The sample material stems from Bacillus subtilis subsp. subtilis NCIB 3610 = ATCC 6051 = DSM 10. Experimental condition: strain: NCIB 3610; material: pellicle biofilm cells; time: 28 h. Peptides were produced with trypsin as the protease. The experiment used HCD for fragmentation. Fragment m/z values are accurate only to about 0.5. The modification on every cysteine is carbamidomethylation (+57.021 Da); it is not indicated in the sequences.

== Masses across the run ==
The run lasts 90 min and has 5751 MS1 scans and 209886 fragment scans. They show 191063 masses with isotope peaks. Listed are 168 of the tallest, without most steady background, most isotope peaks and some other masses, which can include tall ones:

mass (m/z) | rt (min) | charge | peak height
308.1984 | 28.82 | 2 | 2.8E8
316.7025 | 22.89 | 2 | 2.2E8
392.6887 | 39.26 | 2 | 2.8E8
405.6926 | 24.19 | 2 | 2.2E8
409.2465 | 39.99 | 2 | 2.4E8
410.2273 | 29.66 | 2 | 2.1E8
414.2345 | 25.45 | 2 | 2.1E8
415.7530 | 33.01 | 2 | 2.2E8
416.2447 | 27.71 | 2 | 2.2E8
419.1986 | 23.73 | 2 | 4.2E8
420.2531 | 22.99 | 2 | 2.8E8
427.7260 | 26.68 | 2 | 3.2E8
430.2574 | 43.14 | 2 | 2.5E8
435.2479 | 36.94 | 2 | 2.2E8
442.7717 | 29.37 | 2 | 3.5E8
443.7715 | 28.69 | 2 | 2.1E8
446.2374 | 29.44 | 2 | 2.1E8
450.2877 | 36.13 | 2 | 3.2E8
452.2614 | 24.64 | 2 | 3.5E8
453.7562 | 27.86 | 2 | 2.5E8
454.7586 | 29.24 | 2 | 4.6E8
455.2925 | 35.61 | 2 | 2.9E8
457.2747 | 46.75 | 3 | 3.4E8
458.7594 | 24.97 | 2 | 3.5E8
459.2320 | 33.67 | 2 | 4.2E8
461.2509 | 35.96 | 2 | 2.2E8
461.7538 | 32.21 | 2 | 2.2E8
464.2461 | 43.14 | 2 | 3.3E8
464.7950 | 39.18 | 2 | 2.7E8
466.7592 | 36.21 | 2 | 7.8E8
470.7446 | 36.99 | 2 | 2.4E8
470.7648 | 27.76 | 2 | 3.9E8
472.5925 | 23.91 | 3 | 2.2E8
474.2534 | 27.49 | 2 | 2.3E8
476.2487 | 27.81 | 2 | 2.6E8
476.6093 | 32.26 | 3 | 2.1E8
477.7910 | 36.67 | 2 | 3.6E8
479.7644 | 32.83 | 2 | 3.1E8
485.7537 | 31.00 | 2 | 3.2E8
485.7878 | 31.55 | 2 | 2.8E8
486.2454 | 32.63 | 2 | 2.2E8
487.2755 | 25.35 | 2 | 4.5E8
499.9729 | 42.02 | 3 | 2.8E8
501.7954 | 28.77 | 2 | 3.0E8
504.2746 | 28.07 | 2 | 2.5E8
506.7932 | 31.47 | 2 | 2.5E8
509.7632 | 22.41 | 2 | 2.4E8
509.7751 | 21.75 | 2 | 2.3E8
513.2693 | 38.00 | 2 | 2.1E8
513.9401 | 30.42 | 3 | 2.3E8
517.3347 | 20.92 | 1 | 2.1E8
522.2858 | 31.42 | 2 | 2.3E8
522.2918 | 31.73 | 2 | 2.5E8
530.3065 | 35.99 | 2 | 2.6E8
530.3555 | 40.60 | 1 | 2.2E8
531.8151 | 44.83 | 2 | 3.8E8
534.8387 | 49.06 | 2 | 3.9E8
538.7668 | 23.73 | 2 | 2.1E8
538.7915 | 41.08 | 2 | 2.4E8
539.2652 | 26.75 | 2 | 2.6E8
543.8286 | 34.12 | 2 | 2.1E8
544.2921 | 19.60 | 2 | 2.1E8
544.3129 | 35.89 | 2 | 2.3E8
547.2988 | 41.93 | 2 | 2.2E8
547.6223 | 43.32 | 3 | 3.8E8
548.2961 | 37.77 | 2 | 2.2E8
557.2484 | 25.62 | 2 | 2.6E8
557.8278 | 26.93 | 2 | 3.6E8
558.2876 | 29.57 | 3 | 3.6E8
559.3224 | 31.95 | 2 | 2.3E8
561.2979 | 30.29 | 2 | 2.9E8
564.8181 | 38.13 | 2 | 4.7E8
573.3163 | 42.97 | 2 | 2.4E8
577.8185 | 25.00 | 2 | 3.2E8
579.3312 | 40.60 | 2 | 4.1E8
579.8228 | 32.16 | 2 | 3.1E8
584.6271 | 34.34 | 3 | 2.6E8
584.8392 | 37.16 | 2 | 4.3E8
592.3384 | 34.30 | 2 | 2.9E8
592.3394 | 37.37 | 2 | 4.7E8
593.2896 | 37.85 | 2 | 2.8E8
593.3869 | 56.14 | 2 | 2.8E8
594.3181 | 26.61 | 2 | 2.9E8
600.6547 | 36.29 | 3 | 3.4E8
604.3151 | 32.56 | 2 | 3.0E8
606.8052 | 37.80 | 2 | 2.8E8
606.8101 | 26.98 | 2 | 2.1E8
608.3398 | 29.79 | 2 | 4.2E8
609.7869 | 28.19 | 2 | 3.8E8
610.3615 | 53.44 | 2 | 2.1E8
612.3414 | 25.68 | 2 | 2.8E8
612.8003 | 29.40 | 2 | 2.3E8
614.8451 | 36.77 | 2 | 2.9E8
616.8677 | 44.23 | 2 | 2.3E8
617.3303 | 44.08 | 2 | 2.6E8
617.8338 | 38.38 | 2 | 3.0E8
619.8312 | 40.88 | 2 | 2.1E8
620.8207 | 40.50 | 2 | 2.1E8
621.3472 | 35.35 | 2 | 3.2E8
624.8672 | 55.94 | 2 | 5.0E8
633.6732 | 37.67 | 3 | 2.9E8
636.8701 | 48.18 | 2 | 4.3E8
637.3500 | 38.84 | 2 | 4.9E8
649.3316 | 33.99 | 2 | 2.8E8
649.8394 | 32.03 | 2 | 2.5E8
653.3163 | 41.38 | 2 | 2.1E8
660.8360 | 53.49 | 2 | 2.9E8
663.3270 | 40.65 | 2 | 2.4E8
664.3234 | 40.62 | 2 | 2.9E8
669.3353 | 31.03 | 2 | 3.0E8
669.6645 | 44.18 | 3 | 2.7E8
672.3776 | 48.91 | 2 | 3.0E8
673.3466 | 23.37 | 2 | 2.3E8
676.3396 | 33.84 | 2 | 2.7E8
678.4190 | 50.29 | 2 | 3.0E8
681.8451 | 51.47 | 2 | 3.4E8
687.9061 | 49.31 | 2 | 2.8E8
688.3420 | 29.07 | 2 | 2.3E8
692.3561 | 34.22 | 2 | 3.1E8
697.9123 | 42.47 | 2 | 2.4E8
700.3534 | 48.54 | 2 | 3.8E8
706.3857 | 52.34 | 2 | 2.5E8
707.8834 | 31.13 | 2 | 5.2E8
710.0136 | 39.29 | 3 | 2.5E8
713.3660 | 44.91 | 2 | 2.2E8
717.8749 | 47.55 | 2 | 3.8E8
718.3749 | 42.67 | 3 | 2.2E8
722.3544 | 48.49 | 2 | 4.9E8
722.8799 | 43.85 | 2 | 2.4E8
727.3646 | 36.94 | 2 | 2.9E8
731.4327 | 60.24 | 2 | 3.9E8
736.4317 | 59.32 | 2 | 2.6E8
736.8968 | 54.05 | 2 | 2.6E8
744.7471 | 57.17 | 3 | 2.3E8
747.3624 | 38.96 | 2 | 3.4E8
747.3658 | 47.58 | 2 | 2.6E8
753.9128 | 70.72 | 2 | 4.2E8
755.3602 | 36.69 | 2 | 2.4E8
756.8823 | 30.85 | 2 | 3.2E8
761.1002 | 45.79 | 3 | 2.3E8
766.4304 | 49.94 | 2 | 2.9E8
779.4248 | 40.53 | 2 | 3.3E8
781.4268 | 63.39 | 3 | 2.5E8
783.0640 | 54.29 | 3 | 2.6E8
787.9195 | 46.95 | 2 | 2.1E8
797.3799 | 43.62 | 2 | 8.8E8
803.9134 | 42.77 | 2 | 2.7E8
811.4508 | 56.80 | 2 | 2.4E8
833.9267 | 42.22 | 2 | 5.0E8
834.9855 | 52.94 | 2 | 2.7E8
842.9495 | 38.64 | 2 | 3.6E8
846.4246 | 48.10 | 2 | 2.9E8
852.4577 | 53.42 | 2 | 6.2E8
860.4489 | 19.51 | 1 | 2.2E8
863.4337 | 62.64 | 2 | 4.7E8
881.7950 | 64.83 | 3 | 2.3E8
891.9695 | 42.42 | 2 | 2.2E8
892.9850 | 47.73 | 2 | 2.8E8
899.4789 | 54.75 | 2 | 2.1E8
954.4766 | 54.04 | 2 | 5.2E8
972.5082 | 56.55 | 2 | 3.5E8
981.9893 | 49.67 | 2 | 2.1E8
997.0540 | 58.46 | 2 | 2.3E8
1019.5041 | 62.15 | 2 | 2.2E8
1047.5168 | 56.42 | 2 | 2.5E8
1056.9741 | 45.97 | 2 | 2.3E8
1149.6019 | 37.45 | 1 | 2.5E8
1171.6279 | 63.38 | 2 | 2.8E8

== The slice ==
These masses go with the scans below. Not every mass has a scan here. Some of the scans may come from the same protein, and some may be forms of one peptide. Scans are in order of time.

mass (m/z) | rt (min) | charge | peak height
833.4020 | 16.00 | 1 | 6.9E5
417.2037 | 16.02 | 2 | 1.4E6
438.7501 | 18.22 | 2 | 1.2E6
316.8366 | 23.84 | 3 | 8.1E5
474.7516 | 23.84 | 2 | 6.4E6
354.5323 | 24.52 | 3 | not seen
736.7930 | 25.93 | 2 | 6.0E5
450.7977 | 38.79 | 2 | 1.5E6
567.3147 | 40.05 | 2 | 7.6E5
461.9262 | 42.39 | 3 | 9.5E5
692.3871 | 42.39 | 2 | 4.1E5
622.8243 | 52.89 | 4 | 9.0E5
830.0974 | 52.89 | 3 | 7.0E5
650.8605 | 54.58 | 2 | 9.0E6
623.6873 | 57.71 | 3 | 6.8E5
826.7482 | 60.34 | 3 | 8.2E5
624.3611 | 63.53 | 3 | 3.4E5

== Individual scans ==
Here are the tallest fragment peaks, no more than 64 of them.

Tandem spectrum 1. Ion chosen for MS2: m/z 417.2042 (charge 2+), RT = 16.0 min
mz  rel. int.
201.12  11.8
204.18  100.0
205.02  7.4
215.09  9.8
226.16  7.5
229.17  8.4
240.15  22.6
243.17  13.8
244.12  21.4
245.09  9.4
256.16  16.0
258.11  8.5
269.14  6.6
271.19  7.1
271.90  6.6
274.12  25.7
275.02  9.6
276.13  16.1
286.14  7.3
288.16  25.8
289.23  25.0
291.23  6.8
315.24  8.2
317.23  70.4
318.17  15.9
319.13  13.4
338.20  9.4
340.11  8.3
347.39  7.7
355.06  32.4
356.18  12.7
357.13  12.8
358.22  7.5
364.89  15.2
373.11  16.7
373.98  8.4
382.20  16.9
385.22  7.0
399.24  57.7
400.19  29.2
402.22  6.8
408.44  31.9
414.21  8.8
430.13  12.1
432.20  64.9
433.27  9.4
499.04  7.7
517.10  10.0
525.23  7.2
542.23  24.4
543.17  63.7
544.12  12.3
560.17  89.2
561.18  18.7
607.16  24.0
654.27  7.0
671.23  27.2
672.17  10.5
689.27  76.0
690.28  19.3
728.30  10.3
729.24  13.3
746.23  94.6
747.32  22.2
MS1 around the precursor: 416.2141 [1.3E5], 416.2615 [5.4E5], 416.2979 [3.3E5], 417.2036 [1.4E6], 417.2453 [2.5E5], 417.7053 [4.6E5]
Fragment matches:
204.18	y2+
256.16	b3-H2O+
274.12	b3+
317.23	y3+
385.22	b4-NH3+
402.22	b4+
408.44	p-H2O++
432.20	y4+
433.27	y4+ isotope
499.04	b5-H2O+
517.10	b5+
560.17	y5+
561.18	y5+ isotope
689.27	y6+
690.28	y6+ isotope
746.23	y7+
747.32	y7+ isotope
Possible identities: {"SGEQDLGK": "almost certain, 99%"}
Protein: S-(2-succino)cysteine N-acetyltransferase (scmL, P54951)

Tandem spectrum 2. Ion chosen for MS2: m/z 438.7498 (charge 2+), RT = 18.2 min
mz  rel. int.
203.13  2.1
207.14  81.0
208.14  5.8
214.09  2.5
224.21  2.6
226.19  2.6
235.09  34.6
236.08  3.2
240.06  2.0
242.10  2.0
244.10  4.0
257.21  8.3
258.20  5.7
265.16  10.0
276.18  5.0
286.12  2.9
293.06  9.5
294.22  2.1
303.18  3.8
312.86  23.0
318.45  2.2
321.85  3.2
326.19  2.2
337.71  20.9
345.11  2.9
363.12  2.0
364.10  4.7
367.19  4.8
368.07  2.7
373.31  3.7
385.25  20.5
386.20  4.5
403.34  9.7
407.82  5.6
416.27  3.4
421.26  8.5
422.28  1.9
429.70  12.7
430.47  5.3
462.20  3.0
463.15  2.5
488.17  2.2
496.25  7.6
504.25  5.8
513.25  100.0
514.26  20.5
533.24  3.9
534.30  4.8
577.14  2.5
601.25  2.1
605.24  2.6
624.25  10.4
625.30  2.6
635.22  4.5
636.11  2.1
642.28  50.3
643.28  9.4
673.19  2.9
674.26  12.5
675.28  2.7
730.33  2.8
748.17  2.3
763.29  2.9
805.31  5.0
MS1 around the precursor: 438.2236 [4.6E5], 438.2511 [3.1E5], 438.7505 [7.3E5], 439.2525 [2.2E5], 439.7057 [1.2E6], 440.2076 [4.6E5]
Fragment matches:
207.14	a2+
235.09	b2+
257.21	y4++
286.12	y2-NH3+
303.18	y2+
312.86	y5-H2O++
364.10	b3+
403.34	y6++
416.27	y3+
429.70	p-H2O++
496.25	y4-NH3+
513.25	y4+
514.26	y4+ isotope
624.25	y5-H2O+
642.28	y5+
643.28	y5+ isotope
730.33	b6+
805.31	y6+
Possible identities: {"AYEPIRK": "almost certain, 99%"}
Protein: S-(2-succino)cysteine N-acetyltransferase (scmL, P54951)

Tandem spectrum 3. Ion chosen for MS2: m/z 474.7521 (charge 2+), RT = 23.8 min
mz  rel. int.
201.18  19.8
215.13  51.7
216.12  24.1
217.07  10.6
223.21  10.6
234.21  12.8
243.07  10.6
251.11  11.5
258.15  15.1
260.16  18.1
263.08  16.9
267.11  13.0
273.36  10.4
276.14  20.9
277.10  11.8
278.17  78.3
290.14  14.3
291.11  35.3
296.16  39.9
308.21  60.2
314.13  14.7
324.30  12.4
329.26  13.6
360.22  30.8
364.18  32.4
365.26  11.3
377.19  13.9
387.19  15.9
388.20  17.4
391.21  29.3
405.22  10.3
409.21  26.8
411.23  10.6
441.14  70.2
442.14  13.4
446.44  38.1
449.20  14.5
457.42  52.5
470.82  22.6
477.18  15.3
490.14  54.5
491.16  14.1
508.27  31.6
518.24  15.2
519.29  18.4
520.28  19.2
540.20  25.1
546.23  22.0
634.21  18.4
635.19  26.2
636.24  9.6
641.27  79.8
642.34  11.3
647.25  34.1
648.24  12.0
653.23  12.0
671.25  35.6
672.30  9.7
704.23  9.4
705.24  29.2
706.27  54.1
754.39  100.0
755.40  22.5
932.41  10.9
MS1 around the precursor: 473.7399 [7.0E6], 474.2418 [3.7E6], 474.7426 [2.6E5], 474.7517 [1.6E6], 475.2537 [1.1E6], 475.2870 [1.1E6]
Fragment matches:
260.16	y2-H2O+
278.17	y2+
290.14	b3-H2O+
308.21	b3+
391.21	b4-H2O+
409.21	b4+
441.14	y3+
442.14	y3+ isotope
446.44	y7++
508.27	b5+
540.20	y4+
641.27	y5+
642.34	y5+ isotope
653.23	b6-H2O+
671.25	b6+
672.30	b6+ isotope
754.39	y6+
755.40	y6+ isotope
Possible identities: {"GHITVYMK": "almost certain, 99%"}
Protein: S-(2-succino)cysteine N-acetyltransferase (scmL, P54951)

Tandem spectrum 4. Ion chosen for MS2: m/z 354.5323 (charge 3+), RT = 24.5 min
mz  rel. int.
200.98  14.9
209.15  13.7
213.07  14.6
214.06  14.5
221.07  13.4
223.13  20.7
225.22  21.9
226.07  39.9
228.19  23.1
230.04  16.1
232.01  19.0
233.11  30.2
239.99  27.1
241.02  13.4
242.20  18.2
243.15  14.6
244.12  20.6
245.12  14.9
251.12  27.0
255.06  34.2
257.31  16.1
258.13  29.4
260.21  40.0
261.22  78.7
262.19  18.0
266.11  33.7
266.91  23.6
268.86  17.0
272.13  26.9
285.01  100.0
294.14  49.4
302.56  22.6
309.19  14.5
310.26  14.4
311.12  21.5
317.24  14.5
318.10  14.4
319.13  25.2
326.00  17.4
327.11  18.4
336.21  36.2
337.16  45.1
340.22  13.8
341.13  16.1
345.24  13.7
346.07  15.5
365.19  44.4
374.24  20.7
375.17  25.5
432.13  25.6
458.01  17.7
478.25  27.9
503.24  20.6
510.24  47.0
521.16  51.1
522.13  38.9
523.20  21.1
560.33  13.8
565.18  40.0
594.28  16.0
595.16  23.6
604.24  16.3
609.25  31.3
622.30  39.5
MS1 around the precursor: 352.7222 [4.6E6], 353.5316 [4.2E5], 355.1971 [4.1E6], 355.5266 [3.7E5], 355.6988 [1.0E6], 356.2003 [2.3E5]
Fragment matches: nothing assigned
Possible identities: unassigned

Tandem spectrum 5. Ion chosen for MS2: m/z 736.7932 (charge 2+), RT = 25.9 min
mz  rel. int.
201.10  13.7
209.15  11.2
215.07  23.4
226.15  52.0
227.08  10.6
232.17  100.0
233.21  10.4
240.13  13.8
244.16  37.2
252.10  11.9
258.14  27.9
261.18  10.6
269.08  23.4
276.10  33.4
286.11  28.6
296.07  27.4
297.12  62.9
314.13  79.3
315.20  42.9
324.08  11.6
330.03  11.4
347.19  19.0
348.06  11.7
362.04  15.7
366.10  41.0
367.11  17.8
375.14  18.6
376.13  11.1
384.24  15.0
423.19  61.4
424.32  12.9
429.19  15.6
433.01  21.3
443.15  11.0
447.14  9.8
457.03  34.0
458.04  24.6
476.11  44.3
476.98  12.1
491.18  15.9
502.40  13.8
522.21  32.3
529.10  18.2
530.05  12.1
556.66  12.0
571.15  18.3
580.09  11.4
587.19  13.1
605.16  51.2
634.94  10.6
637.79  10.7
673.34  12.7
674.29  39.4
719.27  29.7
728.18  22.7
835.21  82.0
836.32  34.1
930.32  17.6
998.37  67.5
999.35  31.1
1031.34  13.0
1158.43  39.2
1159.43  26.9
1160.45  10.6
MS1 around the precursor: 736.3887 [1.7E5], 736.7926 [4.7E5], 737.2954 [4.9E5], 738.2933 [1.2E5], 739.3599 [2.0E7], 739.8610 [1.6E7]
Fragment matches:
215.07	y2-NH3+
226.15	b2-H2O+
232.17	y2+
244.16	b2+
297.12	b3-H2O+
330.03	y3-NH3+
347.19	y3+
447.14	a4+
457.03	b4-H2O+
476.11	y4+
476.98	y4+ isotope
587.19	y5-H2O+
605.16	y5+
719.27	b6-H2O+ or y6-NH3+
835.21	y7+
836.32	y7+ isotope
998.37	y8+
999.35	y8+ isotope
1158.43	y9+
1159.43	y9+ isotope
Possible identities: {"ENACYVMEEDGR": "almost certain, 99%"}
Protein: S-(2-succino)cysteine N-acetyltransferase (scmL, P54951)

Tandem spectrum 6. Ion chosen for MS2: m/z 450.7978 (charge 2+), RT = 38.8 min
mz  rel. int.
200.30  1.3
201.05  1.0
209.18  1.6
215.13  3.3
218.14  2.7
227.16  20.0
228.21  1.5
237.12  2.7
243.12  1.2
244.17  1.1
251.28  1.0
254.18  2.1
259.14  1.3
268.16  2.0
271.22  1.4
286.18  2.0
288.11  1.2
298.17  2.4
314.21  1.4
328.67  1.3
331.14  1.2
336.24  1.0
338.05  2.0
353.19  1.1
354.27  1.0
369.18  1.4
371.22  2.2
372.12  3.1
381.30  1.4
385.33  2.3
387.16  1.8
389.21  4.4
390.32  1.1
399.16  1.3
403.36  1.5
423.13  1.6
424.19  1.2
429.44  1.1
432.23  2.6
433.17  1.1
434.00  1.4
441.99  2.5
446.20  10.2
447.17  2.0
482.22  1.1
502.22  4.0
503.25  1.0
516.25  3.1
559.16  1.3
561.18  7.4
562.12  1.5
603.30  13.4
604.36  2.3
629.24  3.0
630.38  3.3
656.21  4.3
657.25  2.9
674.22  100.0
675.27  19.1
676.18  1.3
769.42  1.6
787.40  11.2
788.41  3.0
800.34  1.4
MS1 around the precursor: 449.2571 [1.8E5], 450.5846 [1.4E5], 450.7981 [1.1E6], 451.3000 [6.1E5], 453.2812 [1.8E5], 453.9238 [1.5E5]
Fragment matches:
227.16	b2+
298.17	b3+
372.12	y3-NH3+
389.21	y3+
390.32	y3+ isotope
502.22	y4+
503.25	y4+ isotope
603.30	y5+
604.36	y5+ isotope
674.22	y6+
675.27	y6+ isotope
787.40	y7+
788.41	y7+ isotope
Possible identities: {"IIATITLR": "almost certain, 99%"}
Protein: S-(2-succino)cysteine N-acetyltransferase (scmL, P54951)

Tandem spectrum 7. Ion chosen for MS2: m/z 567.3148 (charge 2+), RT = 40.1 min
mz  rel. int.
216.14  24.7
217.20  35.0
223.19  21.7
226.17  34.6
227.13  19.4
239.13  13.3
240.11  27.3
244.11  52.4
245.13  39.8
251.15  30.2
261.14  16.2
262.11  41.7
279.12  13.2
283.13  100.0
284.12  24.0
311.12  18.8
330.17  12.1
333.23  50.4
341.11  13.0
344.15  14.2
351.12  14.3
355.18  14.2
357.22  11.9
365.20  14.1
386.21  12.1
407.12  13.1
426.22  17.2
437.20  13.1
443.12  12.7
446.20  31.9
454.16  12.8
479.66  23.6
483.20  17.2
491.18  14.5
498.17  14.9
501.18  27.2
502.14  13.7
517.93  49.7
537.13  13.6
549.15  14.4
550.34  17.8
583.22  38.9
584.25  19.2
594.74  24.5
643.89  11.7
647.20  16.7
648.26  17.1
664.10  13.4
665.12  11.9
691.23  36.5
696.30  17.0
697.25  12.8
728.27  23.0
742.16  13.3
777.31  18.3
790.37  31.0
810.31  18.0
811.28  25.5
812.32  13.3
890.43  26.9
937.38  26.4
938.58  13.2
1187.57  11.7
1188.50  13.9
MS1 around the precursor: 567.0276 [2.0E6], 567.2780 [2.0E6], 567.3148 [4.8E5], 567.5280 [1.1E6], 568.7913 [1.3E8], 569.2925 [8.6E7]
Fragment matches:
262.11	y2+
333.23	y3+
344.15	b3+
443.12	b4+
491.18	y5+
517.93	y10++
691.23	y7+
790.37	y8+
937.38	y9+
Possible identities: {"VPFVSLGTADK": "almost certain, 99%"}
Protein: S-(2-succino)cysteine N-acetyltransferase (scmL, P54951)

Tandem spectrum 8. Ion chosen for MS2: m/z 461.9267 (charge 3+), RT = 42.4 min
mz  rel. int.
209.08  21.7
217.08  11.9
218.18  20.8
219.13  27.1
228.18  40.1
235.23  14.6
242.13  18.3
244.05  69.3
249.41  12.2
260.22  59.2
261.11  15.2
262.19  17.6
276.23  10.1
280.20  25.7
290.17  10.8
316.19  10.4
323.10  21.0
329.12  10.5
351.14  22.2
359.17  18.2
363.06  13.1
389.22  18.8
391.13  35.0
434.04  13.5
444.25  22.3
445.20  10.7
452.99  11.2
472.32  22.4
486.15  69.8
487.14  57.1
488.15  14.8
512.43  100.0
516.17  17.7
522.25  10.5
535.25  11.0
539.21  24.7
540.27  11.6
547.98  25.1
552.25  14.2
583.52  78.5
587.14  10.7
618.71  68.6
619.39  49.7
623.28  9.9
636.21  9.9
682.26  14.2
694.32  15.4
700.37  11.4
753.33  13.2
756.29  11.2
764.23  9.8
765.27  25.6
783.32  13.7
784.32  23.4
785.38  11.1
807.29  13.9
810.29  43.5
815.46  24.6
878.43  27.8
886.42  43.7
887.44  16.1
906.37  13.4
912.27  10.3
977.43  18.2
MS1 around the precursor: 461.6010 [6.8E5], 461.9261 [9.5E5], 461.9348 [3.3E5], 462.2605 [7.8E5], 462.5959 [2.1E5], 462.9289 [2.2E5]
Fragment matches:
219.13	b2+
242.13	y2-H2O+
260.22	y2+
262.19	a3+
276.23	b6-H2O++
290.17	b3+
359.17	y3+
444.25	y8++
472.32	y4+
512.43	y9++
547.98	y10++
583.52	y11++
618.71	y12++
700.37	y6+
815.46	y7+
886.42	y8+
887.44	y8+ isotope
Possible identities: {"FAAAHADLDLVLK": "almost certain, 99%"}
Protein: S-(2-succino)cysteine N-acetyltransferase (scmL, P54951)

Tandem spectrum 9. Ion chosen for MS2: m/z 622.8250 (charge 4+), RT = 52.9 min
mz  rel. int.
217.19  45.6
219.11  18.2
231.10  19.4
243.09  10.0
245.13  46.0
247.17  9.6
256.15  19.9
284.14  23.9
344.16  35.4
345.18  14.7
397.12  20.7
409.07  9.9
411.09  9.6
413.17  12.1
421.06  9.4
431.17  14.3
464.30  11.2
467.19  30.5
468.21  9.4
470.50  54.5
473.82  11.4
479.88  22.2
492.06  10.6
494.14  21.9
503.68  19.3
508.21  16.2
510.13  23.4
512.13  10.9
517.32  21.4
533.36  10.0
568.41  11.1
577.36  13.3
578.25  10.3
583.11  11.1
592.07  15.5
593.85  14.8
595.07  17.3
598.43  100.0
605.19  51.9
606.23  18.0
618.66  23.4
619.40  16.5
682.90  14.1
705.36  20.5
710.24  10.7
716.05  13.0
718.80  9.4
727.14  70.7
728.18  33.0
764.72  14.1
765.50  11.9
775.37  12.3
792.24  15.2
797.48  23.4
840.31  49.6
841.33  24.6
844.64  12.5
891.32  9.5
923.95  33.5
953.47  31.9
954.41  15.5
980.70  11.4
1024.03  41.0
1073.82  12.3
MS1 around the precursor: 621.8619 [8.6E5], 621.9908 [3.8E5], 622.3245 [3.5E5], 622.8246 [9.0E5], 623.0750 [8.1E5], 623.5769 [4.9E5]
Fragment matches:
344.16	b3+
467.19	y3+
468.21	y3+ isotope
494.14	b10++
598.43	y4+
710.24	y5-NH3+
727.14	y5+
728.18	y5+ isotope
840.31	y6+
841.33	y6+ isotope
844.64	y13++
923.95	y15++
953.47	y7+
954.41	y7+ isotope
Possible identities: {"VPFVSLGTADKHPWLIEMYER": "almost certain, 99%"}
Protein: S-(2-succino)cysteine N-acetyltransferase (scmL, P54951)

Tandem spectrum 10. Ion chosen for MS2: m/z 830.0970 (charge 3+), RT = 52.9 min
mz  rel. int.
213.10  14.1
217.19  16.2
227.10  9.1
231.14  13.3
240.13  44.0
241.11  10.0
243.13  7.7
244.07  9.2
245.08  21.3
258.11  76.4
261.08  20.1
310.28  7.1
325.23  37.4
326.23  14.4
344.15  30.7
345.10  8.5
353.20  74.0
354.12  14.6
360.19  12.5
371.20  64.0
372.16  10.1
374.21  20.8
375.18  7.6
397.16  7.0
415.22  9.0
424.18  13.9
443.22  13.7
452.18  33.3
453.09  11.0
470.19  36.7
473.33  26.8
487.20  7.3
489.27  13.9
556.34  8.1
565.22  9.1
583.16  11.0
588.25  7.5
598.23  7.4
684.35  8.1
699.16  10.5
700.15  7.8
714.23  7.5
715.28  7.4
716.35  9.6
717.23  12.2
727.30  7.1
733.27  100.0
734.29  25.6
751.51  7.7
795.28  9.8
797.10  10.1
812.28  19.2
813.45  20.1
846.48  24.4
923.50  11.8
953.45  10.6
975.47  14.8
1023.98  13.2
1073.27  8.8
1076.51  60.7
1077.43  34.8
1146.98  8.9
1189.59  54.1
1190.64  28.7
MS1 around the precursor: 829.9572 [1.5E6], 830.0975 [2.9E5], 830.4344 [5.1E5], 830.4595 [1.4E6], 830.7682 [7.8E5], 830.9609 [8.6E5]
Same neutral mass as scan 9, in a different charge state and at about the same time. Shared peaks include that scan's b3+, y4+, y5+, y7+ and y15++.
Fragment matches:
344.15	b3+
443.22	b4+
588.25	b16+++
598.23	y4+
727.30	y5+
751.51	y11++
923.50	y15++
953.45	y7+
1023.98	y17++
1073.27	y18++
1146.98	y19++
Possible identities: {"VPFVSLGTADKHPWLIEMYER": "highly likely, 90%"}
Protein: S-(2-succino)cysteine N-acetyltransferase (scmL, P54951)

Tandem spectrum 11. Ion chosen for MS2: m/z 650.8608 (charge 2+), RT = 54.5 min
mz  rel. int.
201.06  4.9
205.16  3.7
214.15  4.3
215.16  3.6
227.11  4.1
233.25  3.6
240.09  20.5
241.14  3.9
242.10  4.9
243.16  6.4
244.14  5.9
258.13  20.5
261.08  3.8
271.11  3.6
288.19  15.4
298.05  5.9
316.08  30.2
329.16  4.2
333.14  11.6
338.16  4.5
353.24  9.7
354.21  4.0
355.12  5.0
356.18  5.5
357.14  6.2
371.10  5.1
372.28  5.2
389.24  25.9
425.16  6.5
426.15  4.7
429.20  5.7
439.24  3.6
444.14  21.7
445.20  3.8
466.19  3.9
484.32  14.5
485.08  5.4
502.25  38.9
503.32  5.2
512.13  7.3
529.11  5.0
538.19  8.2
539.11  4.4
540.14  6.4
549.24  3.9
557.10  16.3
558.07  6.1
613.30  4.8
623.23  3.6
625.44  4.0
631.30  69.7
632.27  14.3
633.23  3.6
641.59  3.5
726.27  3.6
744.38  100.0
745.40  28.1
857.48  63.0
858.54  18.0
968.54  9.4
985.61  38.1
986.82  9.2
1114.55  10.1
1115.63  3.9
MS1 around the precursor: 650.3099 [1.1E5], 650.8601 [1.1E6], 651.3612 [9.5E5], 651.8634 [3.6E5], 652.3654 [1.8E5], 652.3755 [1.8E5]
Fragment matches:
271.11	y2-NH3+
288.19	y2+
298.05	b3-H2O+
316.08	b3+
371.10	y3-H2O+
389.24	y3+
429.20	y7++
444.14	b4+
445.20	b4+ isotope
484.32	y4-H2O+ or y8-H2O++
502.25	y4+
503.32	y4+ isotope
540.14	b5-NH3+
557.10	b5+
558.07	b5+ isotope
613.30	y5-H2O+
631.30	y5+
632.27	y5+ isotope
744.38	y6+
745.40	y6+ isotope
857.48	y7+
858.54	y7+ isotope
968.54	y8-NH3+
985.61	y8+
1114.55	y9+
1115.63	y9+ isotope
Possible identities: {"DAEQLLELTLR": "almost certain, 99%"}
Protein: S-(2-succino)cysteine N-acetyltransferase (scmL, P54951)

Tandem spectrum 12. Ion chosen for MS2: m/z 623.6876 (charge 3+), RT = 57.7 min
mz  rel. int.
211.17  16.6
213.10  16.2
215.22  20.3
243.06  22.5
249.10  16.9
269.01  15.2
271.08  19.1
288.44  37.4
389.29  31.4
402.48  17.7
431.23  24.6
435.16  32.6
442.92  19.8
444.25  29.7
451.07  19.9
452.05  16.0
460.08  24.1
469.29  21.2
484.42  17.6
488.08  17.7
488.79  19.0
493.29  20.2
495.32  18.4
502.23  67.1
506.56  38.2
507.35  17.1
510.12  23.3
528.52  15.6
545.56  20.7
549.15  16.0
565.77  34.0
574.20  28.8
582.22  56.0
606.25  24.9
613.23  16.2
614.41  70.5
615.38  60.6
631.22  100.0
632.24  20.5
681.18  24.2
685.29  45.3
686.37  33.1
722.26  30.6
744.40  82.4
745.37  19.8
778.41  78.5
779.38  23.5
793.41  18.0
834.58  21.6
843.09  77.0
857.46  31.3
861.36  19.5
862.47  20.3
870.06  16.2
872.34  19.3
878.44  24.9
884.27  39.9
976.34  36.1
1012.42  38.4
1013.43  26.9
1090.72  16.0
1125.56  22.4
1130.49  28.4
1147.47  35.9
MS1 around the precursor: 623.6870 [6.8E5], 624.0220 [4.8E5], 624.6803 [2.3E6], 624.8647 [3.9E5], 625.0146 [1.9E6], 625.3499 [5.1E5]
Compared with scan 11, the neutral mass is about 568.33 Da heavier. The peaks in common include scan 11's y3+, y4+, y5+, y6+ and y7+. Moved by the same mass: that scan's b3+ to 884.27 (b8+ here), b4+ to 1012.42 (b9+ here), b5+ to 1125.56 (b10+ here).
Fragment matches:
271.08	y2-NH3+
389.29	y3+
442.92	b8++
493.29	y8++
502.23	y4+
506.56	b9++
613.23	y5-H2O+
631.22	y5+
632.24	y5+ isotope
744.40	y6+
745.37	y6+ isotope
793.41	y13++
843.09	y14++
857.46	y7+
878.44	y15++
884.27	b8+
1012.42	b9+
1013.43	b9+ isotope
1125.56	b10+
Possible identities: {"LAVERDAEQLLELTLR": "almost certain, 99%"}
Protein: S-(2-succino)cysteine N-acetyltransferase (scmL, P54951)

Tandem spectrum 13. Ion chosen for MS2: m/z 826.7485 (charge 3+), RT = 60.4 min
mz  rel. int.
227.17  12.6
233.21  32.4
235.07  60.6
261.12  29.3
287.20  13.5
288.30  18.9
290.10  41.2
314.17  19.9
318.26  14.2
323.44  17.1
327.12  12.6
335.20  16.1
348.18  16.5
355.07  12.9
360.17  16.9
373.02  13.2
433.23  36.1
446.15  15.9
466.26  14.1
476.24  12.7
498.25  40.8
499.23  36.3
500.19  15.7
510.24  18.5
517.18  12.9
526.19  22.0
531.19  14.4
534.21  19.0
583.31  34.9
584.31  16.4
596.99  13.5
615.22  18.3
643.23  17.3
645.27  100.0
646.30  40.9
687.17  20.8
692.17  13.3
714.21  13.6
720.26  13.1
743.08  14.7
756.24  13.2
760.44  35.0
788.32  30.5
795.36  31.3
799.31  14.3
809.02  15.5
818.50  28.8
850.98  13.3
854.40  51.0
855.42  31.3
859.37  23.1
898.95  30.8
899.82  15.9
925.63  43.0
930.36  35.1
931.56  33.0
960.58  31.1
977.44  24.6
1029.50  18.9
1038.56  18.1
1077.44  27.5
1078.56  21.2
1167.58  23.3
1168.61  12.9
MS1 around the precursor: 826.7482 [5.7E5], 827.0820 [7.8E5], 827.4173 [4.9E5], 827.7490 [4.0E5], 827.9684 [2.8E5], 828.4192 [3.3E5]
Fragment matches:
314.17	y3-H2O+
433.23	y4+
526.19	b5+
531.19	y5-NH3+
583.31	b6+
584.31	b6+ isotope
645.27	y6+
646.30	y6+ isotope
760.44	y7+
859.37	y8+
898.95	y15++
930.36	y9+
977.44	y17++
1029.50	b10+
1077.44	y10+
1078.56	y10+ isotope
Possible identities: {"[Gln->pyro-Glu]-QPGPYGVPHIWWFAVDPDTGKK": "highly likely, 90%"}
Protein: S-(2-succino)cysteine N-acetyltransferase (scmL, P54951)

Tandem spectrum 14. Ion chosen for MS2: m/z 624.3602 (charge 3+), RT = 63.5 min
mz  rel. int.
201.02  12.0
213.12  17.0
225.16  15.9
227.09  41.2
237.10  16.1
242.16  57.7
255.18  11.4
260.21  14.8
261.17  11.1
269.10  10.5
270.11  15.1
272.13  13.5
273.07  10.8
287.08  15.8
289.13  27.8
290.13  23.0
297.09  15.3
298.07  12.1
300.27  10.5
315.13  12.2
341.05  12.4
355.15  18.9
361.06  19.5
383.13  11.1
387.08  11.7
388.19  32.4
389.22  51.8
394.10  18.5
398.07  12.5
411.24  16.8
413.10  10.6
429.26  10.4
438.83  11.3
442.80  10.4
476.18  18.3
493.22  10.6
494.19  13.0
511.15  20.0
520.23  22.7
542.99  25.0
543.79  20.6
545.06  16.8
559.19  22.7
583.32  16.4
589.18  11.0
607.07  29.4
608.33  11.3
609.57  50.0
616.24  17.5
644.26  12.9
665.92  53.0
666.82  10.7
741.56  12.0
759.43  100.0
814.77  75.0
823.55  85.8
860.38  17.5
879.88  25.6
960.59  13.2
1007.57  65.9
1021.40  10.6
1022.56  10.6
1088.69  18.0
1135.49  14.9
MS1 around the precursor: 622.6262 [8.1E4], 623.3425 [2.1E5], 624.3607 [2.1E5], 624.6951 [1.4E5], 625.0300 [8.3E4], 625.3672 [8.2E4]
Fragment matches:
227.09	b2+
242.16	y2-H2O+
260.21	y2+
287.08	y7+++
355.15	b3+
361.06	y3+
476.18	y4+
545.06	y9++
609.57	y10++
665.92	y11++
879.88	y14++
1088.69	y9+
Possible identities: {"LLQWLEETILRDTLK": "highly likely, 85%"}
Protein: S-(2-succino)cysteine N-acetyltransferase (scmL, P54951)

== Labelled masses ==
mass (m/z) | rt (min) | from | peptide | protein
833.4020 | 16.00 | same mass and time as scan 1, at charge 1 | SGEQDLGK | scmL
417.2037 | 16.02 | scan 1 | SGEQDLGK | scmL
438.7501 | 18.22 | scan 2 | AYEPIRK | scmL
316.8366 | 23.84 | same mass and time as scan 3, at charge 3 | GHITVYMK | scmL
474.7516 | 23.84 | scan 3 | GHITVYMK | scmL
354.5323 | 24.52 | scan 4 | not assigned | -
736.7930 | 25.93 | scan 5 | ENACYVMEEDGR | scmL
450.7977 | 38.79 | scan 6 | IIATITLR | scmL
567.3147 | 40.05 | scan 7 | VPFVSLGTADK | scmL
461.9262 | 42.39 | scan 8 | FAAAHADLDLVLK | scmL
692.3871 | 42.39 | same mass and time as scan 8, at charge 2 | FAAAHADLDLVLK | scmL
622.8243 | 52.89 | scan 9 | VPFVSLGTADKHPWLIEMYER | scmL
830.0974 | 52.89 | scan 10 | VPFVSLGTADKHPWLIEMYER | scmL
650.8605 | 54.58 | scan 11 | DAEQLLELTLR | scmL
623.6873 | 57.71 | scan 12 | LAVERDAEQLLELTLR | scmL
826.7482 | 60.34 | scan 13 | [Gln->pyro-Glu]-QPGPYGVPHIWWFAVDPDTGKK | scmL
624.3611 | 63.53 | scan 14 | LLQWLEETILRDTLK | scmL

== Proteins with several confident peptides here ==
- Scans 1, 2, 3, 5, 6, 7, 8, 9, 10, 11, 12, 13 and 14: 12 peptides of S-(2-succino)cysteine N-acetyltransferase (scmL, P54951). These scans cover residues 7-29, 34-46, 50-69, 75-96, 102-137 and 143-158 of its 165 residues.